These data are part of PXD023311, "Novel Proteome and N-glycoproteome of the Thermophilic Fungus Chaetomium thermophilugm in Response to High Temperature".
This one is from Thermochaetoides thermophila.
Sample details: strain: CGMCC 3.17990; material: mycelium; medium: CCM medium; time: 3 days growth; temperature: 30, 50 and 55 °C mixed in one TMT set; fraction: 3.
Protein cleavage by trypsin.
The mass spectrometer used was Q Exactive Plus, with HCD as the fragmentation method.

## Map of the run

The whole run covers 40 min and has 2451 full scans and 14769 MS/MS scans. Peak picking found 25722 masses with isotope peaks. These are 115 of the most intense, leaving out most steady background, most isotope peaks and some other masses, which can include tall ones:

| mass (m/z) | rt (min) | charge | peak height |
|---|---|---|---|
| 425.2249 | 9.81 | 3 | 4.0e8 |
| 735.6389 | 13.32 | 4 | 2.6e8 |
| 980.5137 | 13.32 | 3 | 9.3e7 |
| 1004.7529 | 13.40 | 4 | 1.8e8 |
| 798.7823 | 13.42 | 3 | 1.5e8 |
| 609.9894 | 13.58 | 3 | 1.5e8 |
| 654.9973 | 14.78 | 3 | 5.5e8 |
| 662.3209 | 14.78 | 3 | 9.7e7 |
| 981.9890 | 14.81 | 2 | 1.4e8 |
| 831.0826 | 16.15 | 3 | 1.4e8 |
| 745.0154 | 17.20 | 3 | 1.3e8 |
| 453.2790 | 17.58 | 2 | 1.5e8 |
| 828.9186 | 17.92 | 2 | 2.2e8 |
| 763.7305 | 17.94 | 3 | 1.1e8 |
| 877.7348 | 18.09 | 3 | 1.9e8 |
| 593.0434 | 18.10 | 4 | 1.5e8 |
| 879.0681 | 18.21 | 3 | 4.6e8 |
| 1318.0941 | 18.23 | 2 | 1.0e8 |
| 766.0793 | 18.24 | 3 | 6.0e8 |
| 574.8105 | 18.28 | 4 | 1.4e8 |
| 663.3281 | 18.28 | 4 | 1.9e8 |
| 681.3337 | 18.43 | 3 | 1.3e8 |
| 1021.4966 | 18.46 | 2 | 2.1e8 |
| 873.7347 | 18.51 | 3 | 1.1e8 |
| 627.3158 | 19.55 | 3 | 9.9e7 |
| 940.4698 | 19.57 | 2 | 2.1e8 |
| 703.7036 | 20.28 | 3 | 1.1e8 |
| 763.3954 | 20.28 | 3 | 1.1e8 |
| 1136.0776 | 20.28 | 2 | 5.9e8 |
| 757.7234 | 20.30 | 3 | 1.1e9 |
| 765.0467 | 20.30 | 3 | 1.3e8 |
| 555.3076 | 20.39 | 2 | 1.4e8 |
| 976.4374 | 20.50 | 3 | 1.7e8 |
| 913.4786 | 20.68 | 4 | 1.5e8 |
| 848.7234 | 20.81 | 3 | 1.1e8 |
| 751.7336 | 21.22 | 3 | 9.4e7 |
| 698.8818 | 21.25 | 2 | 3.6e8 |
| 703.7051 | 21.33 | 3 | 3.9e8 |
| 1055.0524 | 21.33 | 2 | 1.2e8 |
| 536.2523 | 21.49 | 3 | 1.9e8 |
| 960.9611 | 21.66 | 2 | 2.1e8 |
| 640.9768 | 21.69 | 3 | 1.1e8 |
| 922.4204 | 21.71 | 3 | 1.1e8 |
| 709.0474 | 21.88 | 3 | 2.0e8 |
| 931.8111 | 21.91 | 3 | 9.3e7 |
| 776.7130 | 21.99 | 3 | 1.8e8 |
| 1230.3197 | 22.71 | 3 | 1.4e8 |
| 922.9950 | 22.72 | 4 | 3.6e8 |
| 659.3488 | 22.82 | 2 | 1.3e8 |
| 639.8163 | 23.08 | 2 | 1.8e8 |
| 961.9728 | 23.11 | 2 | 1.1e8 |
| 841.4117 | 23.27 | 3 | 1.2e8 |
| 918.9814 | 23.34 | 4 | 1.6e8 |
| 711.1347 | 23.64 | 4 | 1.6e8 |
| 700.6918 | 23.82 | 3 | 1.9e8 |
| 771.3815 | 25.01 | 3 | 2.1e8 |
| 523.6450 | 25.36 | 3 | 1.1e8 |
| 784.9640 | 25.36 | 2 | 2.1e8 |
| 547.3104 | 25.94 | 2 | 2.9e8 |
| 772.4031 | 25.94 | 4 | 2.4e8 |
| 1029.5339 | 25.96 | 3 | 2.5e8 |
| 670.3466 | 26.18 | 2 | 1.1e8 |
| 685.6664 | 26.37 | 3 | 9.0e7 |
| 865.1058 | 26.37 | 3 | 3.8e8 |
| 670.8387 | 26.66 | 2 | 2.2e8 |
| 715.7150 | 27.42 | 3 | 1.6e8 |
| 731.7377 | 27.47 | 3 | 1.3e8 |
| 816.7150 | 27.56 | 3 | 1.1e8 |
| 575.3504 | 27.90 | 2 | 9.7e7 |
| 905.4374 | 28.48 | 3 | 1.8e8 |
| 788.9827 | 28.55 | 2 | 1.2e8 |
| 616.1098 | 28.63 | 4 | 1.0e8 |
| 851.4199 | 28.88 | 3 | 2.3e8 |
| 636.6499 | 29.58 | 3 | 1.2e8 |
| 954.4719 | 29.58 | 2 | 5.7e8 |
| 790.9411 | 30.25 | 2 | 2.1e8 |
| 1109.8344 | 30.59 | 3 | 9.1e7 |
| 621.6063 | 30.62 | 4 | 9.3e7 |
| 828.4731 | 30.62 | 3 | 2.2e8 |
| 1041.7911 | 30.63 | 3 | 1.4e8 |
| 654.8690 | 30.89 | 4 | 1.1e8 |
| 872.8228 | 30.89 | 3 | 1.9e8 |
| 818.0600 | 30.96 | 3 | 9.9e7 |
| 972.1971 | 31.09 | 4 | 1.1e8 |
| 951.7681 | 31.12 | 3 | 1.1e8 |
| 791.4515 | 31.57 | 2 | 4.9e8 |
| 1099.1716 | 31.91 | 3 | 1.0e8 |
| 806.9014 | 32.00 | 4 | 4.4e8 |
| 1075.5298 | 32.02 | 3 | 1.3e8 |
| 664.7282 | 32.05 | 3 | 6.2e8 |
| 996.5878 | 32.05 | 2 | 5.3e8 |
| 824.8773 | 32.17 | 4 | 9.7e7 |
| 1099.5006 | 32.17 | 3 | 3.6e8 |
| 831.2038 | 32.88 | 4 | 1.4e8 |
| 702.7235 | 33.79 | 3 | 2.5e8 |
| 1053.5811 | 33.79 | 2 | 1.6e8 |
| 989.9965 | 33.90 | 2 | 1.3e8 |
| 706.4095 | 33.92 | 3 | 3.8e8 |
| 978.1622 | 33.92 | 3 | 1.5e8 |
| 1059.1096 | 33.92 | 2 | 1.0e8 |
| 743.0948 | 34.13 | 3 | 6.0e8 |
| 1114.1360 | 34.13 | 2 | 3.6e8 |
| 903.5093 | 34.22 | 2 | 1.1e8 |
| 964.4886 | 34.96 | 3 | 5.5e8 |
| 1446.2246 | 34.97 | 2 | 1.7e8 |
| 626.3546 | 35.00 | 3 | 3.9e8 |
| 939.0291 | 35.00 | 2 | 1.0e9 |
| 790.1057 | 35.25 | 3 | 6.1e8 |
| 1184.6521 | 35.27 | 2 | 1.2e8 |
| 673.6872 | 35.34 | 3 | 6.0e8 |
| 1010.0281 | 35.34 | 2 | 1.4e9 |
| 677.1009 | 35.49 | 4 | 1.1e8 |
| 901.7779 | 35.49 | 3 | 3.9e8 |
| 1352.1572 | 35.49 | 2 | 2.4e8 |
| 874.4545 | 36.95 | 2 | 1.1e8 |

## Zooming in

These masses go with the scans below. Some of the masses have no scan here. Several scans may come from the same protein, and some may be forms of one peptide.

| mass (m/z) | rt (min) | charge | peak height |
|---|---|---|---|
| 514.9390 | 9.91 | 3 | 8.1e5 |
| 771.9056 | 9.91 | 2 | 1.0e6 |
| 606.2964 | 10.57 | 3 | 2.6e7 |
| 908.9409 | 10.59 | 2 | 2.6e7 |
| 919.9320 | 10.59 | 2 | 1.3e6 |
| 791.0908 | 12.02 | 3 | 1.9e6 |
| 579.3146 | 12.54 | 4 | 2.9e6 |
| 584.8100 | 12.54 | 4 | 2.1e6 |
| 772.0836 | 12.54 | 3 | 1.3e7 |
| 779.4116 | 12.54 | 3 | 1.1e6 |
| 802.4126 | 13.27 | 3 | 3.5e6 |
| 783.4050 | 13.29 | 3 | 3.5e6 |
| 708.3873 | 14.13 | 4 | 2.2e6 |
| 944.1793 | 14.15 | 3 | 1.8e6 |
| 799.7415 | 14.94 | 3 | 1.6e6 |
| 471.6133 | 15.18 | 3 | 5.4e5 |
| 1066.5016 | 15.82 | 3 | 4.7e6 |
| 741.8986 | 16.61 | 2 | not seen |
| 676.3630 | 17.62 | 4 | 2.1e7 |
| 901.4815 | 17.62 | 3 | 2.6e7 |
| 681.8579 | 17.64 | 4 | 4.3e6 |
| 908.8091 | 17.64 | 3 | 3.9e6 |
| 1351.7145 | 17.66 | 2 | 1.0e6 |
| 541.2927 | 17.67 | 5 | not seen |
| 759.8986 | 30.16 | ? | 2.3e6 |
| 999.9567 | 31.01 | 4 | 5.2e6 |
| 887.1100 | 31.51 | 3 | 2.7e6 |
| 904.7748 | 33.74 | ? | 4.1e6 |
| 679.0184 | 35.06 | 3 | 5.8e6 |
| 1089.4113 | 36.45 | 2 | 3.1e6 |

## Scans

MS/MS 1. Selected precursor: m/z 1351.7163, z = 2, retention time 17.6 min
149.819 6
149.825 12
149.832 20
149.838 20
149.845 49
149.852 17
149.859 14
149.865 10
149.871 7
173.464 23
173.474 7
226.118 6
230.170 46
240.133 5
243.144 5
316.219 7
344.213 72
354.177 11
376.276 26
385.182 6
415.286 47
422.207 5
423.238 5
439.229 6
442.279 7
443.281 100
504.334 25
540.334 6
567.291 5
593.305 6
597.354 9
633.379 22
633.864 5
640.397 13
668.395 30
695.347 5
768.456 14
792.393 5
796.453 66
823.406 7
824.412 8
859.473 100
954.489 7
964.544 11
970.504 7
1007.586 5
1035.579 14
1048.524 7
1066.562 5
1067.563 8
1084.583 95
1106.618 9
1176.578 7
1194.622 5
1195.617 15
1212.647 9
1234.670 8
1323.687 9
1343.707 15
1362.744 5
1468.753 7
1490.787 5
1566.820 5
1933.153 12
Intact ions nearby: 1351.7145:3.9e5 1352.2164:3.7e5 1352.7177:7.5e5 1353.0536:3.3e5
Call: (+229.16)-NVPGAQPAAAQQQQPQPEEQK(+229.16)
Confidence in the match: 0.99
Alternatives: none
Protein: Dolichyl-phosphate-mannose--protein mannosyltransferase (CTHT_0008630, G0S039, Chaetomium thermophilum)
Marked peaks:
y5: 859.47
b2: 443.28
y7: 1084.58
b1: 344.21
b6: 796.45
a2: 415.29
whole tag: 230.17
b5: 668.40
y1: 376.28
y2: 504.33
y3: 633.38
y8-NH3: 1195.62
b9: 1035.58
a6: 768.46
a5: 640.40
int QQP: 354.18
b8: 964.54
b10: 1106.62
b4: 597.35
y8: 1212.65
y9-NH3: 1323.69
b11: 1234.67
y7-NH3: 1067.56
y10: 1468.75
a1: 316.22
y6-NH3: 970.50
int PAAAQ: 439.23
int QQQ: 385.18
b3: 540.33
int QP: 226.12
b13: 1490.79
b12: 1362.74
a9: 1007.59
int PAA: 240.13
int PAAAQQ: 567.29
y8-H2O: 1194.62
y7-H2O: 1066.56

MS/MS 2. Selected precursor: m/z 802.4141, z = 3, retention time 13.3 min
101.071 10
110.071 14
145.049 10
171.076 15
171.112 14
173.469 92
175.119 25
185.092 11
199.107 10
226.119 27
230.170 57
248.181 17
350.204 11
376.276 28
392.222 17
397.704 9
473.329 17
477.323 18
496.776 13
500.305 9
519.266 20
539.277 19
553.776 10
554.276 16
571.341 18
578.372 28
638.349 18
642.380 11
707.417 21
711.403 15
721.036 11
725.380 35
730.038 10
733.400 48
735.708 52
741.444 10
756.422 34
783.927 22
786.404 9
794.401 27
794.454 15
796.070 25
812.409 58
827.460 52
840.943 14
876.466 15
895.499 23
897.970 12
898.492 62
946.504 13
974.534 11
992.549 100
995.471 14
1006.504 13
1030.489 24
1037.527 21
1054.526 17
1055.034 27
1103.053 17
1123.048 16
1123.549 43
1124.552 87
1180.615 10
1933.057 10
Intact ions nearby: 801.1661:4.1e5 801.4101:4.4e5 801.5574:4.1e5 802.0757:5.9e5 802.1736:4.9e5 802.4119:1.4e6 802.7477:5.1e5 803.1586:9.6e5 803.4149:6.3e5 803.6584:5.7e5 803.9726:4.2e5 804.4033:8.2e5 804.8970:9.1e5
Call: (+229.16)-H(+57.02)DVSSPQSTSTPTSETTK(+229.16)
Confidence in the match: 0.55
Alternatives: (+229.16)-HD(+57.02)VSSPQSTSTPTSETTK(+229.16), 0.20
Same sequence; the site is what is uncertain.
Protein: Uncharacterized protein (CTHT_0013260, G0S1E0, Chaetomium thermophilum), if the peptide is right
Marked peaks (top candidate):
y7: 992.55
b8: 1124.55
b5: 812.41
whole tag: 230.17
b4: 725.38
y3: 578.37
y1: 376.28
b5-H2O: 794.40
y6: 895.50
y4: 707.42
b7: 1037.53
b7 2+: 519.27
b2: 539.28
b3: 638.35
y2: 477.32
b8-NH3 2+: 554.28
y5: 794.45
H immonium: 110.07
y14 2+: 840.94
y7 2+: 496.78
y7-H2O: 974.53
b8-H2O 2+: 553.78
y9: 1180.62
Q immonium: 101.07
b5-H2O 2+: 397.70

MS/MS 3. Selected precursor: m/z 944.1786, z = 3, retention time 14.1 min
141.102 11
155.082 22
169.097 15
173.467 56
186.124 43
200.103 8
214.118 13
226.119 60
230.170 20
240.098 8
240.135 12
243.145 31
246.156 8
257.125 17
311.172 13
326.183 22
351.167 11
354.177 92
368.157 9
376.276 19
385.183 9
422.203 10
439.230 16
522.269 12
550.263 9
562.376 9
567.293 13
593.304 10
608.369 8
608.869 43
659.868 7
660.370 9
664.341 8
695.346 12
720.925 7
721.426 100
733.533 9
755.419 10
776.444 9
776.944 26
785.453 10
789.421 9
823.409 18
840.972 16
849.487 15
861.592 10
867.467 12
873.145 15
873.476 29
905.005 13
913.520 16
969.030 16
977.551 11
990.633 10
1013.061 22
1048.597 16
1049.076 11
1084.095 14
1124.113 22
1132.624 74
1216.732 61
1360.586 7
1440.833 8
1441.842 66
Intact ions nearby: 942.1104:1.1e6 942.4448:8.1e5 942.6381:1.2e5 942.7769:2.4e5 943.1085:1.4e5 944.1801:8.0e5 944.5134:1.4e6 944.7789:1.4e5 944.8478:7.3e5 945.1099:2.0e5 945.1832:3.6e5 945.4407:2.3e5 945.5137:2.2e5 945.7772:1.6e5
Call: NVPGAQPAAAQQQQPQPEEQK(+229.16)K(+229.16)
Confidence in the match: 0.99
Alternatives: none
Protein: Dolichyl-phosphate-mannose--protein mannosyltransferase (CTHT_0008630, G0S039, Chaetomium thermophilum)
Marked peaks:
y8 2+: 721.43
int QQP: 354.18
y16 2+: 1132.62
y8: 1441.84
y6: 1216.73
int QP: 226.12
a2: 186.12
y6 2+: 608.87
y20 3+ 13C: 873.48
y9-NH3 2+: 776.94
int PG: 155.08
y13 2+: 1013.06
y16-NH3 2+: 1124.11
whole tag: 230.17
y1: 376.28
int QQ: 257.13
b5: 439.23
y11 2+: 913.52
y10-NH3 2+: 840.97
y12-NH3 2+: 969.03
y20 3+: 873.15
int PA: 169.10
y10 2+: 849.49
y15 2+: 1084.10
y11-NH3 2+: 905.01
b6: 567.29
b3: 311.17
b2: 214.12
int PAA: 240.14
int PGAQPA: 522.27
y12 2+: 977.55
int PA-CO: 141.10
b4-NH3: 351.17
b5-NH3: 422.20
y3: 861.59
y9 2+: 785.45
y4: 990.63
y9-H2O 2+: 776.44
int QQQ: 385.18
y2: 733.53
b6-NH3: 550.26
int AQ: 200.10
b7: 664.34

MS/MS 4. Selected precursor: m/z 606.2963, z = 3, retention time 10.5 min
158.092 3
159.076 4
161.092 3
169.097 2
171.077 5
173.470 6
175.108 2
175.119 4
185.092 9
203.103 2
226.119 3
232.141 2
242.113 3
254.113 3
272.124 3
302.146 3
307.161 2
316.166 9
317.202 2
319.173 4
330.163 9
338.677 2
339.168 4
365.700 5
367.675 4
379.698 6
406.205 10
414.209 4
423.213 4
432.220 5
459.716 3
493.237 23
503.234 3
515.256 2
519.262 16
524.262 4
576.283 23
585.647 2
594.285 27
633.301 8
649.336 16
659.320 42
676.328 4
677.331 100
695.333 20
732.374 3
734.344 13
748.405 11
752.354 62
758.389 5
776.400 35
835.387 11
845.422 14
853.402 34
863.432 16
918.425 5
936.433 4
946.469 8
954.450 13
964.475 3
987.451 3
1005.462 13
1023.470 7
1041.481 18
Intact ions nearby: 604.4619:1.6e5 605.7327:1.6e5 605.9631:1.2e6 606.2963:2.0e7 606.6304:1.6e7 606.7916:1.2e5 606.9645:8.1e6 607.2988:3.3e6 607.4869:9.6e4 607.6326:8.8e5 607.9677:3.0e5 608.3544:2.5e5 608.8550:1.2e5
Call: (+229.16)-SSDGTVSTTGTTSSSGR
Confidence in the match: 0.99
Alternatives: none
Protein: Uncharacterized protein (CTHT_0006440, G0RYE8, Chaetomium thermophilum)
Marked peaks:
b5: 677.33
y8: 752.35
b5-H2O: 659.32
b6: 776.40
y9: 853.40
y6: 594.29
b4: 576.28
y5: 493.24
y7: 695.33
y11: 1041.48
b7: 863.43
a5: 649.34
b3: 519.26
b7-H2O: 845.42
y10: 954.45
y8-H2O: 734.34
a6: 748.41
y9-H2O: 835.39
y4: 406.21
int TT-H2O: 185.09
b8-H2O: 946.47
y11-H2O: 1023.47
b6-H2O: 758.39
y3: 319.17
y10-H2O: 936.43
y1: 175.12
y7-H2O 2+: 339.17
y8-H2O 2+: 367.68
int GT: 159.08
b8: 964.48
y3-NH3: 302.15
y1-NH3: 158.09
b1: 317.20
int TT-CO: 175.11
y2: 232.14
int TT: 203.10

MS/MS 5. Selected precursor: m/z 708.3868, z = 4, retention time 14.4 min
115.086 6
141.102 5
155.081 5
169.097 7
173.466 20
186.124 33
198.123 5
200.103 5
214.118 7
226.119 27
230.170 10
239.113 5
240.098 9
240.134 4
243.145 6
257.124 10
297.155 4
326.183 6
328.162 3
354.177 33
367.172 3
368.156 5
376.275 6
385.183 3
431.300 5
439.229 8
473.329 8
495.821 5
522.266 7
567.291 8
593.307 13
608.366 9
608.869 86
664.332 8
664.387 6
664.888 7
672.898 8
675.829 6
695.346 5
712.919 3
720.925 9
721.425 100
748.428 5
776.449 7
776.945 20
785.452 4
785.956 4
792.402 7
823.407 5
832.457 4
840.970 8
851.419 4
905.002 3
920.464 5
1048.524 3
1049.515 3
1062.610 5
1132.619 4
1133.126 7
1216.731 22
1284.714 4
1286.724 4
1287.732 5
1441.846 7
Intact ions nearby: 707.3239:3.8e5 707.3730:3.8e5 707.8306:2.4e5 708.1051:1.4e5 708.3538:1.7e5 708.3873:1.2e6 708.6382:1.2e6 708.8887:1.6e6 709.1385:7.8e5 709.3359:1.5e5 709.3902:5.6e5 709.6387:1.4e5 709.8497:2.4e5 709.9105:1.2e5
The same neutral mass as scan 3, in a different charge state and at about the same time. Shared peaks include that scan's b6, y1, y6, y6 2+, y8, y8 2+, y9 2+ and y16 2+.
Call: NVPGAQPAAAQQQQPQPEEQK(+229.16)K(+229.16)
Confidence in the match: 0.99
Alternatives: none
Protein: Dolichyl-phosphate-mannose--protein mannosyltransferase (CTHT_0008630, G0S039, Chaetomium thermophilum)
Marked peaks:
y8 2+: 721.43
y6 2+: 608.87
a2: 186.12
int QQP: 354.18
int QP: 226.12
y6: 1216.73
y9-NH3 2+: 776.95
int QQ: 257.12
whole tag: 230.17
y7 2+: 672.90
b6: 567.29
y10-NH3 2+: 840.97
b5: 439.23
b2: 214.12
y16 2+ 13C: 1133.13
int PGAQPA: 522.27
y8: 1441.85
int PA: 169.10
y7-NH3 2+ 13C: 664.89
y9-H2O 2+: 776.45
y1: 376.28
y7-NH3 2+: 664.39
int PA-CO: 141.10
int QP-CO: 198.12
int AQ: 200.10
y3 2+: 431.30
y4 2+: 495.82
int PG: 155.08
y16 2+: 1132.62
y9 2+ 13C: 785.96
int AQP: 297.16
int PAA: 240.13
y9 2+: 785.45
y11-NH3 2+: 905.00
int QQQ: 385.18
y8-NH3 2+: 712.92
int AQQ: 328.16

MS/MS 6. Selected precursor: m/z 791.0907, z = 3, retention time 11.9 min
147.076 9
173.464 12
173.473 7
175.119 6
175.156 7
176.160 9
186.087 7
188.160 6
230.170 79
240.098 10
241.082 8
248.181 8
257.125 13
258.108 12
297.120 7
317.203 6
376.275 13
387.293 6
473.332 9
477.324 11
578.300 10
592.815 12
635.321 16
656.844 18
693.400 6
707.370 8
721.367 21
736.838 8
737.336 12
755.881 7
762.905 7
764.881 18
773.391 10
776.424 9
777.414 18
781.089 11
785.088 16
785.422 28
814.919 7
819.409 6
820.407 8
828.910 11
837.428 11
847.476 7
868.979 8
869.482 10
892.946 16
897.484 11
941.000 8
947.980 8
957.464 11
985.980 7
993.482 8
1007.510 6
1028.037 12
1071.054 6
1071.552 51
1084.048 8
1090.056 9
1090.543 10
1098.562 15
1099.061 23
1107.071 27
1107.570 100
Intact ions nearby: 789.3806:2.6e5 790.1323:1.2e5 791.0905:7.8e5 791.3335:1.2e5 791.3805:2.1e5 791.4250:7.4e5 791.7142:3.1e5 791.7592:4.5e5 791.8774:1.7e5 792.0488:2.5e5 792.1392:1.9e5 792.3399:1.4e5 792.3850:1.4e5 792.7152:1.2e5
Call: (+229.16)-SSSSGPSSSSSK(+229.16)PSE(+57.02)TK(+229.16)
Confidence in the match: 0.55
Alternatives: none
Protein: Hsp90 chaperone protein kinase-targeting subunit (CTHT_0026190, G0S6B8, Chaetomium thermophilum), if the peptide is right
Marked peaks:
whole tag: 230.17
parent-NH3 3+: 785.42
b5: 635.32
parent-H2O 3+: 785.09
y1: 376.28
y16 2+: 1028.04
y13 2+: 897.48
y2: 477.32
y12 2+ 13C: 869.48
b4: 578.30
b9: 993.48
y14 2+: 941.00
y12 2+: 868.98
b15 2+: 947.98
b12 2+: 762.91
y5: 847.48
b7: 819.41
b1: 317.20

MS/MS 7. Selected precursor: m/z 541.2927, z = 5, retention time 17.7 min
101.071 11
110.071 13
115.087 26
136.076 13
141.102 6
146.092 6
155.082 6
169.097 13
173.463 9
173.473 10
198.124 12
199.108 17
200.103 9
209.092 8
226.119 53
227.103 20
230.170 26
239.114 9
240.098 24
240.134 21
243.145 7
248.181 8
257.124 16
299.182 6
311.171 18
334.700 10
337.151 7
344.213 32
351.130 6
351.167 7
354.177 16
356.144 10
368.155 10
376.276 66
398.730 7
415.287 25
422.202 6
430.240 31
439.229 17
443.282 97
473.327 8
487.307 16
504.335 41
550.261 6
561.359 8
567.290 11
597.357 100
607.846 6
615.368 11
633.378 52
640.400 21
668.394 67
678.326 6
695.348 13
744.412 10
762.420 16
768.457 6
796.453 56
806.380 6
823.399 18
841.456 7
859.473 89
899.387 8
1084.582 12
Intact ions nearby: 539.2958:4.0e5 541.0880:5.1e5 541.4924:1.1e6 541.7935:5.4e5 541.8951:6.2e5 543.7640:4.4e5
The same neutral mass as scan 1, in a different charge state and at about the same time. Recurring here: that scan's b4, b5, b6, y1, y2, y3, y5 and y7.
Call: (+229.16)-NVPGAQPAAAQQQQPQPEEQK(+229.16)
Confidence in the match: 0.99
Alternatives: none
Protein: Dolichyl-phosphate-mannose--protein mannosyltransferase (CTHT_0008630, G0S039, Chaetomium thermophilum)
Marked peaks:
b4: 597.36
b2: 443.28
y5: 859.47
b5: 668.39
y1: 376.28
b6: 796.45
int QP: 226.12
y3: 633.38
y2: 504.34
b1: 344.21
y5 2+: 430.24
whole tag: 230.17
a2: 415.29
int PAA: 240.13
a5: 640.40
int PE: 227.10
int PAAA: 311.17
int PAAAQ: 439.23
int PE-CO: 199.11
int QQ: 257.12
y4: 762.42
int QQP: 354.18
y2-NH3: 487.31
int PA: 169.10
y7: 1084.58
int QP-CO: 198.12
int PAAAQQ: 567.29
y3-H2O: 615.37
Q immonium: 101.07
int PEE: 356.14
y4-H2O: 744.41
int AQ: 200.10
int PE-H2O: 209.09
y5-H2O: 841.46
int PG: 155.08
a6: 768.46
int PA-CO: 141.10

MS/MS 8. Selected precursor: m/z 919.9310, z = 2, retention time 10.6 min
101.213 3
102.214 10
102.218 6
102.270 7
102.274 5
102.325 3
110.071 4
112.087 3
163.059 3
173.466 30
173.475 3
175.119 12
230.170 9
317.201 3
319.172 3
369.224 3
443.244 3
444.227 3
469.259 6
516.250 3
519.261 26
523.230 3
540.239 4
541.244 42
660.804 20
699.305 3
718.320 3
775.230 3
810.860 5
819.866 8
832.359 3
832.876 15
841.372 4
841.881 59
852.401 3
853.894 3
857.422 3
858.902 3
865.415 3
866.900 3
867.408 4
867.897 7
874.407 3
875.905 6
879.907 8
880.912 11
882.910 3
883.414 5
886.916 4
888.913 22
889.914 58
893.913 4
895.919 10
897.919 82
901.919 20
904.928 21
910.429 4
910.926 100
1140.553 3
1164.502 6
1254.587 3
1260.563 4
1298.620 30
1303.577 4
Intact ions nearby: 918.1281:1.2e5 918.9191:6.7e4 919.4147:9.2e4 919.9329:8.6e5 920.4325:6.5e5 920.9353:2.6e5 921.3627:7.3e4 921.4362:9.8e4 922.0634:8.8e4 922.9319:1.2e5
Call: (+229.16)-SSDGTVSTTGTTSSSGR, carrying a sodium ion in place of a proton (+21.982 Da) at an undetermined site
Confidence in the match: 0.40
Alternatives: none
Protein: Uncharacterized protein (CTHT_0006440, G0RYE8, Chaetomium thermophilum), if the peptide is right
Marked peaks:
parent-H2O 2+: 910.93
b3: 541.24
y14: 1298.62
y1: 175.12
whole tag: 230.17
b7-H2O: 867.41
b3-H2O: 523.23
y15 2+: 718.32
y3: 319.17
R-NH3 immonium: 112.09
y12: 1140.55
b5: 699.31
b1: 317.20

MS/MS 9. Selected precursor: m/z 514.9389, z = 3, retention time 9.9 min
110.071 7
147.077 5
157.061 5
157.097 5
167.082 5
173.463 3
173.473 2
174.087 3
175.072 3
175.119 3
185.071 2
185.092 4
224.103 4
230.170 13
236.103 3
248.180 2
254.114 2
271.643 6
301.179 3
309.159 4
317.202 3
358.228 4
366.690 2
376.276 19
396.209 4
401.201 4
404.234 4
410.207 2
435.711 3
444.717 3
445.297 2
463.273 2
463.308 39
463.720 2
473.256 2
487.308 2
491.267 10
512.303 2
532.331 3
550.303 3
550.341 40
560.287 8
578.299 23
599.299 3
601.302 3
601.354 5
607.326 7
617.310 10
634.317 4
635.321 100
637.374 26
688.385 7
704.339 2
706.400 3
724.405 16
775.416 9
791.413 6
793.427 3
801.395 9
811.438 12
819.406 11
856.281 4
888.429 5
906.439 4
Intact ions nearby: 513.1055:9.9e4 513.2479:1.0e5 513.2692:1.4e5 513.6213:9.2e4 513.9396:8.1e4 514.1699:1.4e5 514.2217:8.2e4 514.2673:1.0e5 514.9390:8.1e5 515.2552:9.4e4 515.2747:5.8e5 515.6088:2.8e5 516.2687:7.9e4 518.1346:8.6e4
Call: (+229.16)-SSSSGPSSSSSK(+229.16)
Confidence in the match: 0.99
Alternatives: none
Protein: Hsp90 chaperone protein kinase-targeting subunit (CTHT_0026190, G0S6B8, Chaetomium thermophilum)
Marked peaks:
b5: 635.32
y3: 550.34
y2: 463.31
y4: 637.37
b4: 578.30
y1: 376.28
y5: 724.41
whole tag: 230.17
y6: 811.44
b7: 819.41
b5-H2O: 617.31
b3: 491.27
b7-H2O: 801.40
b4-H2O: 560.29
a5: 607.33
a7: 791.41
int PS-CO: 157.10
b8-H2O: 888.43
int PS-H2O: 167.08
int SS-CO: 147.08
int SS-H2O: 157.06
b2: 404.23
int PS: 185.09
b8: 906.44
int SS: 175.07
a4: 550.30
y6-H2O: 793.43
b1: 317.20
y3-H2O: 532.33
y5-H2O: 706.40
b3-H2O: 473.26
a3: 463.27
y2-H2O: 445.30

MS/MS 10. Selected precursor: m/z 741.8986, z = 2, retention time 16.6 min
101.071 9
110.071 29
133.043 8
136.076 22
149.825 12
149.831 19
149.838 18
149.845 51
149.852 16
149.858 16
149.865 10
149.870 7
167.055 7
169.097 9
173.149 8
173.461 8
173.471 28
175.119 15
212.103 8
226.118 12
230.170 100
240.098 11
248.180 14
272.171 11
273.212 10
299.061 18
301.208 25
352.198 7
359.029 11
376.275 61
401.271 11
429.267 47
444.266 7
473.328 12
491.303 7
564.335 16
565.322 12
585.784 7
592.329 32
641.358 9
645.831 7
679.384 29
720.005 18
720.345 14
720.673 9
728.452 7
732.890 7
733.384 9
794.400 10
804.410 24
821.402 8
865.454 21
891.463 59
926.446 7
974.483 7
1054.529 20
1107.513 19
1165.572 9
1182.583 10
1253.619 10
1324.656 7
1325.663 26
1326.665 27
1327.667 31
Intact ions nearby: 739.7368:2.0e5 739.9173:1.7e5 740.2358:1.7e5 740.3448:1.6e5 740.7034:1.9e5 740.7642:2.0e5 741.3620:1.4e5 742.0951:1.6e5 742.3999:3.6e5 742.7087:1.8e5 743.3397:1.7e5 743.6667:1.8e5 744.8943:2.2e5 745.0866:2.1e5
Call: (+229.16)-AQYPDSTDK(+229.16)
Confidence in the match: 0.99
Alternatives: none
Protein: Neutral ceramidase (CTHT_0041230, G0SA72, Chaetomium thermophilum)
Marked peaks:
whole tag: 230.17
y1: 376.28
y6: 891.46
b2: 429.27
b3: 592.33
y4: 679.38
b1: 301.21
b5: 804.41
Y immonium: 136.08
y7: 1054.53
b8: 1107.51
a3: 564.34
a2: 401.27
a1: 273.21
y8: 1182.58
Q immonium: 101.07
parent-NH3 2+: 733.38
y2: 491.30
parent-H2O 2+: 732.89
b7-H2O: 974.48

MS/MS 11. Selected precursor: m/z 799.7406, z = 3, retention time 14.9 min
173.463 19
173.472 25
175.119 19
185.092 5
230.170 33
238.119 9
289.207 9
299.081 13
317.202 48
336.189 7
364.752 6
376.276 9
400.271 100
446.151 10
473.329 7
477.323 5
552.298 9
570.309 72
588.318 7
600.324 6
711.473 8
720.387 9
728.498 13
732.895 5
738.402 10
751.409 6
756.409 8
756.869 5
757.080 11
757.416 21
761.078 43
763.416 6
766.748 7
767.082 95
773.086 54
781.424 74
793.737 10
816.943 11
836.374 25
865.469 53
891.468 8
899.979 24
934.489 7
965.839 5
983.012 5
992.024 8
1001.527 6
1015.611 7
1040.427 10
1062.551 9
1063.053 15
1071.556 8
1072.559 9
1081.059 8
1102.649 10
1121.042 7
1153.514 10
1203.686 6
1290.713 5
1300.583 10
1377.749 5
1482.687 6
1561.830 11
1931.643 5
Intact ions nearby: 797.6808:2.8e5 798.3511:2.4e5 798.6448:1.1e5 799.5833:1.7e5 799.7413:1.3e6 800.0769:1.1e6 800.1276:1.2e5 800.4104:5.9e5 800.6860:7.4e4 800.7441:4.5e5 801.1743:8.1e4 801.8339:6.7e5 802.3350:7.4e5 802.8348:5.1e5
Call: (+229.16)-SPSS(+79.97)PAPSSSTSTDAPVK(+229.16)R
Confidence in the match: 0.95
Alternatives: none
Protein: Uncharacterized protein (CTHT_0013260, G0S1E0, Chaetomium thermophilum)
Marked peaks:
y5 2+: 400.27
parent-H3PO4 3+: 767.08
y13 2+: 781.42
b4-H3PO4: 570.31
y15 2+: 865.47
b1: 317.20
whole tag: 230.17
b6: 836.37
y16-H3PO4 2+: 899.98
y1: 175.12
b18-H3PO4 2+: 1063.05
y4: 728.50
y13: 1561.83
y14 2+: 816.94
y8: 1102.65
parent-H2O 3+: 793.74
b6-H3PO4: 738.40
a1: 289.21
y4-NH3: 711.47
y18-H3PO4 2+: 992.02
y7: 1015.61
y9: 1203.69
y4 2+: 364.75
y10: 1290.71
y12 2+: 732.90
y11: 1377.75
int PS: 185.09

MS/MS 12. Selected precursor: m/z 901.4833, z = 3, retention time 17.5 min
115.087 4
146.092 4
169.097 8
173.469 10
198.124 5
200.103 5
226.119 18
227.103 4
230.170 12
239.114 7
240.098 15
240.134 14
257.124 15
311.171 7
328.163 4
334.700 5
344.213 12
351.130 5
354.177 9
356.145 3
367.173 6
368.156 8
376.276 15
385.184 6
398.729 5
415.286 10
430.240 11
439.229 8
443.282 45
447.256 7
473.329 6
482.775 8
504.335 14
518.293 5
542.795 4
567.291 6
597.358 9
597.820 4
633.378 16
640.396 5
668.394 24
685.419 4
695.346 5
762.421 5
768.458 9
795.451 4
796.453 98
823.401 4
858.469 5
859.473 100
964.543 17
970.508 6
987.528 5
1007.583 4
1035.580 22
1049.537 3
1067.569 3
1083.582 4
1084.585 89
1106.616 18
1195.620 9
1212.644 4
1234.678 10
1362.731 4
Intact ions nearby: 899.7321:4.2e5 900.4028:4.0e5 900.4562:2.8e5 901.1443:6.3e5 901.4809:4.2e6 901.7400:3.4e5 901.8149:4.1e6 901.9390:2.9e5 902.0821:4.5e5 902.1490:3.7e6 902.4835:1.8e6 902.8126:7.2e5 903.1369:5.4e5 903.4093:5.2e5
The same neutral mass as scan 7, in a different charge state and at about the same time. The peaks in common include scan 7's b6, y1, y2, y3, y4, y5, y5 2+ and y7.
Call: (+229.16)-NVPGAQPAAAQQQQPQPEEQK(+229.16)
Confidence in the match: 0.99
Alternatives: none
Protein: Dolichyl-phosphate-mannose--protein mannosyltransferase (CTHT_0008630, G0S039, Chaetomium thermophilum)
Marked peaks:
y5: 859.47
b6: 796.45
y7: 1084.59
b2: 443.28
b5: 668.39
b9: 1035.58
int QP: 226.12
b10: 1106.62
b8: 964.54
y3: 633.38
y1: 376.28
int QQ: 257.12
y2: 504.34
int PAA: 240.13
b1: 344.21
whole tag: 230.17
y5 2+: 430.24
a2: 415.29
b11: 1234.68
int QQP: 354.18
b4: 597.36
y8-NH3: 1195.62
a6: 768.46
int PA: 169.10
int PAAAQ: 439.23
int PAAA: 311.17
int QQQ: 385.18
y6-NH3: 970.51
int PAAAQQ: 567.29
y4: 762.42
int AQ: 200.10
a5: 640.40
y6: 987.53
int QP-CO: 198.12
y8-H2O 2+: 597.82
b12: 1362.73
y7 2+: 542.80
int AQQ: 328.16
y8: 1212.64
a9: 1007.58
int PE: 227.10
int PEE: 356.15

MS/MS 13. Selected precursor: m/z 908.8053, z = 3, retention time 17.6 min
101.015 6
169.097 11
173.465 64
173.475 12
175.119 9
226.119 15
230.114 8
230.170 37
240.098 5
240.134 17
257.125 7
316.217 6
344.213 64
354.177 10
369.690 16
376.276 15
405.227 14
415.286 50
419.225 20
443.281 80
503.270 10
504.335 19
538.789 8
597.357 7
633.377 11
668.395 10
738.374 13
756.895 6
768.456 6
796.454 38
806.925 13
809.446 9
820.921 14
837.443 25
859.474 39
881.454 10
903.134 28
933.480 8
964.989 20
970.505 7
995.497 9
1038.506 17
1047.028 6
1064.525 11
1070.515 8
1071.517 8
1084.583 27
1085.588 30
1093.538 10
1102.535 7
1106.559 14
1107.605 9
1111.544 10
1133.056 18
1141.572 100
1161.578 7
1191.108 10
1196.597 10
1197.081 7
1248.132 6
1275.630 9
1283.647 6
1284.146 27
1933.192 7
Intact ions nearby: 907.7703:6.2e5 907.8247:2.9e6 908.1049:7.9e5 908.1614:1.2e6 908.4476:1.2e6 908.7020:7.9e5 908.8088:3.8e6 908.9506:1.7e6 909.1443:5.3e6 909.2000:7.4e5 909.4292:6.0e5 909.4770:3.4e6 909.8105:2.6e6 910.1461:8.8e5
Relative to scan 12, this peptide measures about 21.97 Da heavier. The peaks in common include scan 12's b1, b2, b4, b5, b6, y1, y2 and y3. Shifted by that mass: scan 12's y5 to 881.45, y7 to 1106.56.
Call: (+229.16)-NVPGAQPAAAQQQQPQPEEQK(+229.16) with a sodium ion in place of a proton (+21.982 Da); the site is not settled
Confidence in the match: 0.90
Alternatives: none
Protein: Dolichyl-phosphate-mannose--protein mannosyltransferase (CTHT_0008630, G0S039, Chaetomium thermophilum)
Marked peaks:
y19 2+: 1141.57
b2: 443.28
b1: 344.21
a2: 415.29
b6: 796.45
whole tag: 230.17
parent-NH3 3+: 903.13
y15 2+: 964.99
y2: 504.34
y19-NH3 2+: 1133.06
int PAA: 240.13
int QP: 226.12
y1: 376.28
y7: 1106.56
int PA: 169.10
y3: 633.38
y17 2+: 1064.53
y20 2+: 1191.11
int QQP: 354.18
y5: 881.45
b5: 668.40
int QQ: 257.13
b4: 597.36
a1: 316.22
a6: 768.46

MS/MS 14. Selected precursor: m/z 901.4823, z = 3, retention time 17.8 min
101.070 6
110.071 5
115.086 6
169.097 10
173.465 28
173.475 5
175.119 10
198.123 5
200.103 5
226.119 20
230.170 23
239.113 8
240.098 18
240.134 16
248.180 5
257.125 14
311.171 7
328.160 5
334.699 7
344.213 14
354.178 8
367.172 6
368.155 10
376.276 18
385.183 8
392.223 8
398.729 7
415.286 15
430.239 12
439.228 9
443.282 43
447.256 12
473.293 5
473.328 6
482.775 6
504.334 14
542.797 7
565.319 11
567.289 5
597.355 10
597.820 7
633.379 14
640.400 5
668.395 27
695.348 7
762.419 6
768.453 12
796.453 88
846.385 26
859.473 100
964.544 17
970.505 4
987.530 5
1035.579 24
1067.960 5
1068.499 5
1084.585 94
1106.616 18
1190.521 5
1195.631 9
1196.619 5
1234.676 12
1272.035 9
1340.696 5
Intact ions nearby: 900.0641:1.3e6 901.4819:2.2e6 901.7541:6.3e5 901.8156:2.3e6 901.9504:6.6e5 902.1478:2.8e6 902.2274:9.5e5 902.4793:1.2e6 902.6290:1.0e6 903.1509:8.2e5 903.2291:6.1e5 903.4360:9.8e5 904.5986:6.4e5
The same neutral mass as scan 7, in a different charge state and at about the same time. The peaks in common include scan 7's b6, y1, y2, y3, y4, y5, y5 2+ and y7.
Call: (+229.16)-NVPGAQPAAAQQQQPQPEEQK(+229.16)
Confidence in the match: 0.99
Alternatives: none
Protein: Dolichyl-phosphate-mannose--protein mannosyltransferase (CTHT_0008630, G0S039, Chaetomium thermophilum)
Marked peaks:
y5: 859.47
y7: 1084.59
b6: 796.45
b2: 443.28
b5: 668.40
b9: 1035.58
whole tag: 230.17
int QP: 226.12
b10: 1106.62
y1: 376.28
b8: 964.54
int PAA: 240.13
a2: 415.29
y2: 504.33
y3: 633.38
int QQ: 257.13
b1: 344.21
b11: 1234.68
y5 2+: 430.24
a6: 768.45
b4: 597.36
int PA: 169.10
int PAAAQ: 439.23
int QQP: 354.18
int QQQ: 385.18
y7 2+: 542.80
int PAAA: 311.17
y8-H2O 2+: 597.82
Q immonium: 101.07
y4: 762.42
int AQQ: 328.16
int AQ: 200.10
y9: 1340.70
y6: 987.53
int PAAAQQ: 567.29
int QP-CO: 198.12
a5: 640.40
y6-NH3: 970.51

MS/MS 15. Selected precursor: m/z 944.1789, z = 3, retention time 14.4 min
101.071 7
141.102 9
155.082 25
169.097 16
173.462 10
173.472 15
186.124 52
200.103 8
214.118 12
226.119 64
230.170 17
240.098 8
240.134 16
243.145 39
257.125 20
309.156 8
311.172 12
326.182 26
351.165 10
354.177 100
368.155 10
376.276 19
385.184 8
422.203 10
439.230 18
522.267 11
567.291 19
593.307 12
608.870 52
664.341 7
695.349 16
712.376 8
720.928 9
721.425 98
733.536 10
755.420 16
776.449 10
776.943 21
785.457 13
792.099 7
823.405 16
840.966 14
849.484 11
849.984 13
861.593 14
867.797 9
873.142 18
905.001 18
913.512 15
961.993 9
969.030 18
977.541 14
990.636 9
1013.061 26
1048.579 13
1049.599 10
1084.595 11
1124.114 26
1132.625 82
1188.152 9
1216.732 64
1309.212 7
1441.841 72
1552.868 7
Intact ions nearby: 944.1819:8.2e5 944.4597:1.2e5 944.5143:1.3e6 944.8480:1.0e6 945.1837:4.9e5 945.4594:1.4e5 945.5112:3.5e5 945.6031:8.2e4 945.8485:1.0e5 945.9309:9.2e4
Same precursor as scan 3 and at about the same time. The peaks in common include scan 3's y8 2+, y9 2+, y10 2+, y11 2+, y12 2+, y13 2+, y16 2+ and y20 3+.
Call: NVPGAQPAAAQQQQPQPEEQK(+229.16)K(+229.16)
Confidence in the match: 0.99
Alternatives: none
Protein: Dolichyl-phosphate-mannose--protein mannosyltransferase (CTHT_0008630, G0S039, Chaetomium thermophilum)
Marked peaks:
int QQP: 354.18
y8 2+: 721.43
y16 2+: 1132.63
y8: 1441.84
y6: 1216.73
int QP: 226.12
a2: 186.12
y6 2+: 608.87
y16-NH3 2+: 1124.11
y13 2+: 1013.06
int PG: 155.08
y9-NH3 2+: 776.94
int QQ: 257.13
y1: 376.28
b6: 567.29
b5: 439.23
y11-NH3 2+: 905.00
y20 3+: 873.14
y12-NH3 2+: 969.03
whole tag: 230.17
int PAA: 240.13
int PA: 169.10
y11 2+: 913.51
y10-NH3 2+: 840.97
y3: 861.59
y12 2+: 977.54
y10 2+ 13C: 849.98
y9 2+: 785.46
y14 2+: 1048.58
b2: 214.12
b3: 311.17
int PGAQPA: 522.27
y10 2+: 849.48
b4-NH3: 351.17
y2: 733.54
y9-H2O 2+: 776.45
b5-NH3: 422.20
y17-NH3 2+: 1188.15
y4: 990.64
int PA-CO: 141.10
int QQQ: 385.18
int AQ: 200.10
b7: 664.34
y9-NH3: 1552.87
Q immonium: 101.07
y20 2+: 1309.21

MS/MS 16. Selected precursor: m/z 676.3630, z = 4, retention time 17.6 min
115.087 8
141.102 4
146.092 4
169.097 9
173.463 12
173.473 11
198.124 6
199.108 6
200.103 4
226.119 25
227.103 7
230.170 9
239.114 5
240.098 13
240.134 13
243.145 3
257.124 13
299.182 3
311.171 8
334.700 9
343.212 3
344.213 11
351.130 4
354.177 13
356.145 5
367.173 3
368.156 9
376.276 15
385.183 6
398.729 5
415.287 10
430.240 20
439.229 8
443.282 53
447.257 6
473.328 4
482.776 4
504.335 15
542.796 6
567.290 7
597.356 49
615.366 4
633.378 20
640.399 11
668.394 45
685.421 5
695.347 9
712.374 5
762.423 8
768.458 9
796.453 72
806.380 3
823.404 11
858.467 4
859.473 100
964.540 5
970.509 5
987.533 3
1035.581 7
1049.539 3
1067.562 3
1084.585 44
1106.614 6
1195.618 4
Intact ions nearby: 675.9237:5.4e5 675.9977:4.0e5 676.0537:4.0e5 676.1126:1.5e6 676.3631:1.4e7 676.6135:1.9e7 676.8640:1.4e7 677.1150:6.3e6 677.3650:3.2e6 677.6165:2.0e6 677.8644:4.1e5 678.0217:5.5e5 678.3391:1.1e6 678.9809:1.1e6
The same neutral mass as scan 14, in a different charge state and at about the same time. The peaks in common include scan 14's y2, y3, y4, y5, y5 2+, y6, y7 and y7 2+.
Call: (+229.16)-NVPGAQPAAAQQQQPQPEEQK(+229.16)
Confidence in the match: 0.99
Alternatives: none
Protein: Dolichyl-phosphate-mannose--protein mannosyltransferase (CTHT_0008630, G0S039, Chaetomium thermophilum)
Marked peaks:
y5: 859.47
b6: 796.45
b2: 443.28
b4: 597.36
b5: 668.39
y7: 1084.59
int QP: 226.12
y3: 633.38
y5 2+: 430.24
y2: 504.34
y1: 376.28
int PAA: 240.13
int QQP: 354.18
int QQ: 257.12
b1: 344.21
a5: 640.40
a2: 415.29
whole tag: 230.17
a6: 768.46
int PA: 169.10
int PAAAQ: 439.23
int PAAA: 311.17
y4: 762.42
int PAAAQQ: 567.29
int PE: 227.10
b9: 1035.58
int QQQ: 385.18
int PE-CO: 199.11
y7 2+: 542.80
b10: 1106.61
int QP-CO: 198.12
y6-NH3: 970.51
b8: 964.54
int PEE: 356.15
int AQ: 200.10
int PA-CO: 141.10
y8-NH3: 1195.62
y3-H2O: 615.37
y6: 987.53
y7-NH3: 1067.56

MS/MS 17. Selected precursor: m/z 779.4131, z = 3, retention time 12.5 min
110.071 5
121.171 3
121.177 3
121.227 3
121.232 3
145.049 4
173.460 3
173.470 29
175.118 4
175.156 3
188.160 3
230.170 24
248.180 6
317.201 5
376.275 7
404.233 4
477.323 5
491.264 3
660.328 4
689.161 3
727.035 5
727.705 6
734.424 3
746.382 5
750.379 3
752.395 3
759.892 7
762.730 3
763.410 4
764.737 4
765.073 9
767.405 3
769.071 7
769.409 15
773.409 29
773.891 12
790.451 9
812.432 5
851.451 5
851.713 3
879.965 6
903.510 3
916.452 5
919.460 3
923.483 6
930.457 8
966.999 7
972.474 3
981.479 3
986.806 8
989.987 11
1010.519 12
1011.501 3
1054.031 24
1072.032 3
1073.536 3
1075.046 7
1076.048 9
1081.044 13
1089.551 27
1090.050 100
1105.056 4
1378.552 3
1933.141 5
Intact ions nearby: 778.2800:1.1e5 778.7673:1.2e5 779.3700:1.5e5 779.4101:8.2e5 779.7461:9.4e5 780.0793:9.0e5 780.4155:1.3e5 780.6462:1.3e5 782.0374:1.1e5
Relative to scan 9, this peptide measures about 793.42 Da heavier. Shared peaks include scan 9's b1, b2, b3 and y1.
Call: (+229.16)-SSSSGPSSSSSK(+229.16)PSETK(+229.16) with a sodium ion in place of a proton (+21.982 Da); the site is not settled
Confidence in the match: 0.90
Alternatives: none
Protein: Hsp90 chaperone protein kinase-targeting subunit (CTHT_0026190, G0S6B8, Chaetomium thermophilum)
Marked peaks:
parent-H2O 3+: 773.41
whole tag: 230.17
y16 2+: 1010.52
b15 2+: 930.46
y1: 376.28
y15 2+: 967.00
y14 2+: 923.48
y13 2+: 879.97
y5: 812.43
b1: 317.20
y2: 477.32
y12 2+: 851.45
b2: 404.23
b16-NH3 2+: 972.47
b3: 491.26

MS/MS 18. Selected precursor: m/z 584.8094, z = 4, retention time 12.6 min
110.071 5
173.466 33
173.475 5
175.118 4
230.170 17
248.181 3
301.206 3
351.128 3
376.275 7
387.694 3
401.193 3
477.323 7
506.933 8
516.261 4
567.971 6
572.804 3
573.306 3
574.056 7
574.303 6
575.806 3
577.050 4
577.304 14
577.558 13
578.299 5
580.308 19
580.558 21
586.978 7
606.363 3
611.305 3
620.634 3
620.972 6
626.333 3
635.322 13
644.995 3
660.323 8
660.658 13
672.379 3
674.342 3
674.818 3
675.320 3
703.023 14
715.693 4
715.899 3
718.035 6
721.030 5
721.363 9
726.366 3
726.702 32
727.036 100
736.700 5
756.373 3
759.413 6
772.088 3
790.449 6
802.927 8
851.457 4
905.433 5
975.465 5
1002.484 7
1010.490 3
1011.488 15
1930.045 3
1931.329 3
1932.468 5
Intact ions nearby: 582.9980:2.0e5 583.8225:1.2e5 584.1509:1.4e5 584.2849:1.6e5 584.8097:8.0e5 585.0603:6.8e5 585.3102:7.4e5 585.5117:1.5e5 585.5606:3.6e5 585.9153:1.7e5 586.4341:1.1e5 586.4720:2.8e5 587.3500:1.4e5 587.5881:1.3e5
Call: no reliable match

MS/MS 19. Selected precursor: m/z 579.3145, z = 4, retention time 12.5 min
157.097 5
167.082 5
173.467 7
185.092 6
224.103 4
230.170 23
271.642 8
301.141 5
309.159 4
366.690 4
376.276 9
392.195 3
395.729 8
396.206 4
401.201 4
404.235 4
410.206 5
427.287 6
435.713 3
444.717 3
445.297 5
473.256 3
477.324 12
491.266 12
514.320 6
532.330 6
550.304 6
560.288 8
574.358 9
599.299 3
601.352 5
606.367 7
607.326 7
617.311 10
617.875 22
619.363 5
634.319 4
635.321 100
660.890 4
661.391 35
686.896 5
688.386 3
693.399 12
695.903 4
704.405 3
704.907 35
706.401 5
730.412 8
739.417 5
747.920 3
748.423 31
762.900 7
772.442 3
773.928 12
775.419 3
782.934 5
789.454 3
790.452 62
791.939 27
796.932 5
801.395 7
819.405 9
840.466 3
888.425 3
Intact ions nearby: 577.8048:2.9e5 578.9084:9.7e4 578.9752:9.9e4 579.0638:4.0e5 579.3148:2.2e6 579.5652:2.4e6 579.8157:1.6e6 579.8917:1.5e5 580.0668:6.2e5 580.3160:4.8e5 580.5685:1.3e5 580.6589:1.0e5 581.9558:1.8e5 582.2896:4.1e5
Relative to scan 17, the neutral mass is about 21.99 Da lighter. Recurring here: that scan's b2, b3, y1 and y2. Moved by the same mass, divided by the ion's charge: scan 17's y5 to 790.45, y12 2+ to 840.47.
Call: (+229.16)-SSSSGPSSSSSK(+229.16)PSETK(+229.16)
Confidence in the match: 0.99
Alternatives: none
Protein: Hsp90 chaperone protein kinase-targeting subunit (CTHT_0026190, G0S6B8, Chaetomium thermophilum)
Marked peaks:
b5: 635.32
y5: 790.45
y8 2+: 661.39
y9 2+: 704.91
y10 2+: 748.42
y11 2+: 791.94
whole tag: 230.17
y7 2+: 617.88
y4: 693.40
y2: 477.32
b3: 491.27
b5-H2O: 617.31
y6 2+: 574.36
b7: 819.41
y1: 376.28
y5 2+: 395.73
b4-H2O: 560.29
y3: 606.37
b12 2+: 762.90
b7-H2O: 801.40
a5: 607.33
int SK(+229.16)-H2O: 427.29
int SSK(+229.16)-H2O: 514.32
int PS: 185.09
int SSK(+229.16): 532.33
int PS-CO: 157.10
y11-H2O 2+: 782.93
int PS-H2O: 167.08
y10-H2O 2+: 739.42
int SSSK(+229.16): 619.36
int SK(+229.16): 445.30
b2: 404.24
y9-H2O 2+: 695.90
y12 2+: 840.47
b3-H2O: 473.26
y5-H2O: 772.44
b8-H2O: 888.43

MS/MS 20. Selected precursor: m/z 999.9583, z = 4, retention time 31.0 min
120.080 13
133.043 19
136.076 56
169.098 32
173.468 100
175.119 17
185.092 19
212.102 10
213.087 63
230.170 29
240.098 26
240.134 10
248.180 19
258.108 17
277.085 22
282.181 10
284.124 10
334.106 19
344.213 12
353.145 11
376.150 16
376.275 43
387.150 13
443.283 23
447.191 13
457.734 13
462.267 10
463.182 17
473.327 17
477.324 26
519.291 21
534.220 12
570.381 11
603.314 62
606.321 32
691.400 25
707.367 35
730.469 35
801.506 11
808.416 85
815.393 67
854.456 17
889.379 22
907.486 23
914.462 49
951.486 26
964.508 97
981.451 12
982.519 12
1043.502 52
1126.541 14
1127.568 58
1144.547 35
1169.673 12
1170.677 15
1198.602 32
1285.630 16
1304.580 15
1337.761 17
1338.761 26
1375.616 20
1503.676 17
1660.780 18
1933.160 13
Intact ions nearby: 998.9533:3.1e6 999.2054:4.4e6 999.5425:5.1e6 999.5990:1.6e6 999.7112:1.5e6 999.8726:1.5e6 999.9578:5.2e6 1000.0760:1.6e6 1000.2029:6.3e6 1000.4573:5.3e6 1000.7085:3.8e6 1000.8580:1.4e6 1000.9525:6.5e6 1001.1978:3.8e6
Call: (+229.16)-NVC(+57.02)PDVETC(+57.02)AQNC(+57.02)IM(+15.99)EGIPDYSAYGVTTSGSSLR
Confidence in the match: 0.99
Alternatives: none
Protein: Glucanase (CTHT_0045780, G0S9G3, Chaetomium thermophilum)
Marked peaks:
y10: 964.51
y8: 808.42
b5: 815.39
int PD: 213.09
b3: 603.31
y11: 1127.57
Y immonium: 136.08
b7: 1043.50
b6: 914.46
b8: 1144.55
y7: 707.37
y6: 606.32
y12: 1198.60
whole tag: 230.17
b2: 443.28
y9: 907.49
int M(+15.99)E: 277.09
y32 4+: 889.38
y5: 519.29
b10: 1375.62
C(cam) immonium: 133.04
int M(+15.99)EG: 334.11
int PD-CO: 185.09
y16: 1660.78
b11: 1503.68
y1: 175.12
int PDYS: 463.18
y13: 1285.63
int PDY: 376.15
b9: 1304.58
b8-H2O: 1126.54
int IM(+15.99)EG: 447.19
int PDYSA: 534.22
b1: 344.21
y4: 462.27

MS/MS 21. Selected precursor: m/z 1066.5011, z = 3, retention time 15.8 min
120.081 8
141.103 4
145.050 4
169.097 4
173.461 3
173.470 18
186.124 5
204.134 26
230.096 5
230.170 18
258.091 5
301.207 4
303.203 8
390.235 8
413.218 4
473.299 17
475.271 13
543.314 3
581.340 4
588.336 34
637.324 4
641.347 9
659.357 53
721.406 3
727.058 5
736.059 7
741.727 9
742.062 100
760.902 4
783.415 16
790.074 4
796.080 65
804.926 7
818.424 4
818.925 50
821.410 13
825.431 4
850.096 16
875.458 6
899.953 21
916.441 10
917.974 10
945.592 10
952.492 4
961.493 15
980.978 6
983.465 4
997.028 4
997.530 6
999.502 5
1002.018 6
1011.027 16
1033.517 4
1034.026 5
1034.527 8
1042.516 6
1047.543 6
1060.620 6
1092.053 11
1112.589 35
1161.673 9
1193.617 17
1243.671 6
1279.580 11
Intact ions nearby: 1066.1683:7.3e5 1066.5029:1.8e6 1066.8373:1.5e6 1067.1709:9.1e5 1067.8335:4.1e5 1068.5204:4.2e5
Call: (+229.16)-GDEDTMSFWMAGVRSWLENPGAADGLR
Confidence in the match: 0.55
Alternatives: (+229.16)-MAARNFAGGM(+15.99)RSDEFDTMMSWVVSVR isolated at M+1, 0.10
Different peptides fit this precursor.
Protein: Uncharacterized protein (CTHT_0074230, G0SI24, Chaetomium thermophilum), if the peptide is right
Marked peaks (top candidate):
y7: 659.36
y11: 1112.59
whole tag: 230.17
y7-H2O: 641.35
y19-H2O 2+: 1034.53
F immonium: 120.08
y10: 999.50

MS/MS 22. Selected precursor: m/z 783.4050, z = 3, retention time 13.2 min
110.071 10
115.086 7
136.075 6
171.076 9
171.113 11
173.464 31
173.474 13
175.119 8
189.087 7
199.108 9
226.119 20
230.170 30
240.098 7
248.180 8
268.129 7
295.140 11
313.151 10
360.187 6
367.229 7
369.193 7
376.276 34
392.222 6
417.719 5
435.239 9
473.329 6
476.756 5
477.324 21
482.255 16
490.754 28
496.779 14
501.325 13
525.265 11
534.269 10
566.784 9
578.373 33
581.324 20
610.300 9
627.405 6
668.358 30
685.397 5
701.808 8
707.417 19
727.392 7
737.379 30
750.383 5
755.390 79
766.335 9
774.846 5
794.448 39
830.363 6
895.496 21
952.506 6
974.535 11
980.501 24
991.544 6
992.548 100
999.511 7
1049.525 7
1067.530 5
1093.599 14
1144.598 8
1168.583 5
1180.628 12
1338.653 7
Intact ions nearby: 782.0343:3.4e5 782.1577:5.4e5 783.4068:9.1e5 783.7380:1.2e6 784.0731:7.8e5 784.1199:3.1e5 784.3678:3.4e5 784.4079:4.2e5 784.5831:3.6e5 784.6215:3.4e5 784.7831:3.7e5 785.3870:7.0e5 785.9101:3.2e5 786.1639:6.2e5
Call: (+229.16)-HDVSSPQSTSTPTSETTK(+229.16)
Confidence in the match: 0.99
Alternatives: none
Protein: Uncharacterized protein (CTHT_0013260, G0S1E0, Chaetomium thermophilum)
Marked peaks:
y7: 992.55
b5: 755.39
y5: 794.45
y1: 376.28
y3: 578.37
b5-H2O: 737.38
whole tag: 230.17
b4: 668.36
b7 2+: 490.75
b7: 980.50
y6: 895.50
y2: 477.32
b3: 581.32
int PQ: 226.12
y4: 707.42
b2: 482.26
y8: 1093.60
y7 2+: 496.78
y9: 1180.63
int TP-CO: 171.11
y7-H2O: 974.54
int SPQ-H2O: 295.14
b8-H2O 2+: 525.27
int SPQ: 313.15
b8 2+: 534.27
H immonium: 110.07
int ST-H2O: 171.08
int TP: 199.11
b1: 367.23
b11-H2O: 1338.65
a5: 727.39
b5-H2O 2+: 369.19
int ST: 189.09
b8-H2O: 1049.53
a7: 952.51
b9: 1168.58
b6-H2O 2+: 417.72
b8: 1067.53

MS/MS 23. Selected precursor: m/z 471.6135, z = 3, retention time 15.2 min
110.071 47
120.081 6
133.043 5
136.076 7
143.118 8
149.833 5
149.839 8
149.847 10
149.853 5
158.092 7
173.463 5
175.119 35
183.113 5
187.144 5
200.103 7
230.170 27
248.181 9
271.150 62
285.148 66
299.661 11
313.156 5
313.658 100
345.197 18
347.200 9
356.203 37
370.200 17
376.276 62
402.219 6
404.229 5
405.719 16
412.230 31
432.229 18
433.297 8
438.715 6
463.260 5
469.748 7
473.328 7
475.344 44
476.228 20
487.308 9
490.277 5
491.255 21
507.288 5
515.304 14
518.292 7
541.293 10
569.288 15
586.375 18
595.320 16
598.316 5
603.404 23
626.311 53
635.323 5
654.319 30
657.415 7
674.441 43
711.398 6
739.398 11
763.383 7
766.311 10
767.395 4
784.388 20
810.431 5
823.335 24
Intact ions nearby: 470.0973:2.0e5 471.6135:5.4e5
Call: (+229.16)-DSHGIAQVK(+229.16)
Confidence in the match: 0.99
Alternatives: none
Protein: 40S ribosomal protein S13-like protein (CTHT_0003530, G0RZM9, Chaetomium thermophilum)
Marked peaks:
b4 2+: 313.66
b3 2+: 285.15
y1: 376.28
b4: 626.31
H immonium: 110.07
y2: 475.34
y4: 674.44
whole tag: 230.17
y3: 603.40
b2: 432.23
y3-NH3: 586.38
b1: 345.20
b5 2+: 370.20
b6 2+: 405.72
b3: 569.29
b5: 739.40
a3: 541.29
y4-NH3: 657.42
b7 2+: 469.75
int AQ: 200.10
a5: 711.40
a4: 598.32
b6: 810.43

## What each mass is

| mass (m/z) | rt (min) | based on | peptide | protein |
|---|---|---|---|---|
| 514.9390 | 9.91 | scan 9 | (+229.16)-SSSSGPSSSSSK(+229.16) | Hsp90 chaperone protein kinase-targeting subunit (G0S6B8) |
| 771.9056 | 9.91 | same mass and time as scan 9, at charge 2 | (+229.16)-SSSSGPSSSSSK(+229.16) | Hsp90 chaperone protein kinase-targeting subunit (G0S6B8) |
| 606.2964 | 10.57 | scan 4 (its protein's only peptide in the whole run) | (+229.16)-SSDGTVSTTGTTSSSGR | Uncharacterized protein (G0RYE8) (rests on one peptide) |
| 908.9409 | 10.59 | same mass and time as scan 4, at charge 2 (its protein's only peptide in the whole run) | (+229.16)-SSDGTVSTTGTTSSSGR | Uncharacterized protein (G0RYE8) (rests on one peptide) |
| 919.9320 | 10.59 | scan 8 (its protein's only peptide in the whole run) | (+229.16)-SSDGTVSTTGTTSSSGR with a sodium ion in place of a proton (+21.982 Da) (unlocalised) (only a guess) | Uncharacterized protein (G0RYE8), if the peptide is right (rests on one peptide) |
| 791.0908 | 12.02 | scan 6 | (+229.16)-SSSSGPSSSSSK(+229.16)PSE(+57.02)TK(+229.16) (uncertain) | Hsp90 chaperone protein kinase-targeting subunit (G0S6B8), if the peptide is right |
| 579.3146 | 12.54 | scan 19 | (+229.16)-SSSSGPSSSSSK(+229.16)PSETK(+229.16) | Hsp90 chaperone protein kinase-targeting subunit (G0S6B8) |
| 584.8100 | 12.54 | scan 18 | not assigned | - |
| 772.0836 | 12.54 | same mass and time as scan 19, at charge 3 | (+229.16)-SSSSGPSSSSSK(+229.16)PSETK(+229.16) | Hsp90 chaperone protein kinase-targeting subunit (G0S6B8) |
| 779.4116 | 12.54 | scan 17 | (+229.16)-SSSSGPSSSSSK(+229.16)PSETK(+229.16) and a sodium ion in place of a proton (+21.982 Da), position not fixed by the fragments | Hsp90 chaperone protein kinase-targeting subunit (G0S6B8) |
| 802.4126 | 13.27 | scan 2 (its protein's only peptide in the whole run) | (+229.16)-H(+57.02)DVSSPQSTSTPTSETTK(+229.16) (uncertain) | Uncharacterized protein (G0S1E0), if the peptide is right (rests on one peptide) |
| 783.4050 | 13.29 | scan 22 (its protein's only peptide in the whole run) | (+229.16)-HDVSSPQSTSTPTSETTK(+229.16) | Uncharacterized protein (G0S1E0) (rests on one peptide) |
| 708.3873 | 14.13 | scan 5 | NVPGAQPAAAQQQQPQPEEQK(+229.16)K(+229.16) | Dolichyl-phosphate-mannose--protein mannosyltransferase (G0S039) |
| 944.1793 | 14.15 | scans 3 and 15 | NVPGAQPAAAQQQQPQPEEQK(+229.16)K(+229.16) | Dolichyl-phosphate-mannose--protein mannosyltransferase (G0S039) |
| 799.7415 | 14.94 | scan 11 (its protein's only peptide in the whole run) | (+229.16)-SPSS(+79.97)PAPSSSTSTDAPVK(+229.16)R | Uncharacterized protein (G0S1E0) (rests on one peptide) |
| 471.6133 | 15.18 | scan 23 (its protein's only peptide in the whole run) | (+229.16)-DSHGIAQVK(+229.16) | 40S ribosomal protein S13-like protein (G0RZM9) (rests on one peptide) |
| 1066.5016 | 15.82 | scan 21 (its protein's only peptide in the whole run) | (+229.16)-GDEDTMSFWMAGVRSWLENPGAADGLR (uncertain) | Uncharacterized protein (G0SI24), if the peptide is right (rests on one peptide) |
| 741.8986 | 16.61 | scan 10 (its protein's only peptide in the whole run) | (+229.16)-AQYPDSTDK(+229.16) | Neutral ceramidase (G0SA72) (rests on one peptide) |
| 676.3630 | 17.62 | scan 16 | (+229.16)-NVPGAQPAAAQQQQPQPEEQK(+229.16) | Dolichyl-phosphate-mannose--protein mannosyltransferase (G0S039) |
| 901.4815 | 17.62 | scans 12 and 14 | (+229.16)-NVPGAQPAAAQQQQPQPEEQK(+229.16) | Dolichyl-phosphate-mannose--protein mannosyltransferase (G0S039) |
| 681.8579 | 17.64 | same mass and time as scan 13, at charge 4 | (+229.16)-NVPGAQPAAAQQQQPQPEEQK(+229.16) with a sodium ion in place of a proton (+21.982 Da); the site is not settled | Dolichyl-phosphate-mannose--protein mannosyltransferase (G0S039) |
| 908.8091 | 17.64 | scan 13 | (+229.16)-NVPGAQPAAAQQQQPQPEEQK(+229.16), carrying a sodium ion in place of a proton (+21.982 Da) at an undetermined site | Dolichyl-phosphate-mannose--protein mannosyltransferase (G0S039) |
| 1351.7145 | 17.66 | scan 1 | (+229.16)-NVPGAQPAAAQQQQPQPEEQK(+229.16) | Dolichyl-phosphate-mannose--protein mannosyltransferase (G0S039) |
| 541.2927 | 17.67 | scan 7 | (+229.16)-NVPGAQPAAAQQQQPQPEEQK(+229.16) | Dolichyl-phosphate-mannose--protein mannosyltransferase (G0S039) |
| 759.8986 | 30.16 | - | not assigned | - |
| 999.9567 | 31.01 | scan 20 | (+229.16)-NVC(+57.02)PDVETC(+57.02)AQNC(+57.02)IM(+15.99)EGIPDYSAYGVTTSGSSLR | Glucanase (G0S9G3) |
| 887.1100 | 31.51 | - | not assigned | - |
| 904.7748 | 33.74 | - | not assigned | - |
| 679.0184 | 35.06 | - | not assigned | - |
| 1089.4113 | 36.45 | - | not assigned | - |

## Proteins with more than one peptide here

- Scans 1, 3, 5, 7, 12, 13, 14, 15 and 16: 2 peptides of Dolichyl-phosphate-mannose--protein mannosyltransferase (CTHT_0008630, G0S039, Chaetomium thermophilum). These scans cover residues 23-44 of its 740 residues.
- Scans 9, 17 and 19: 2 peptides of Hsp90 chaperone protein kinase-targeting subunit (CTHT_0026190, G0S6B8, Chaetomium thermophilum). These scans cover residues 205-221 of its 503 residues. Scan 6 may belong here too.
- Scans 11 and 22: 2 peptides of Uncharacterized protein (CTHT_0013260, G0S1E0, Chaetomium thermophilum). These scans cover residues 7-25 and 82-99 of its 222 residues. Scan 2 may belong here too.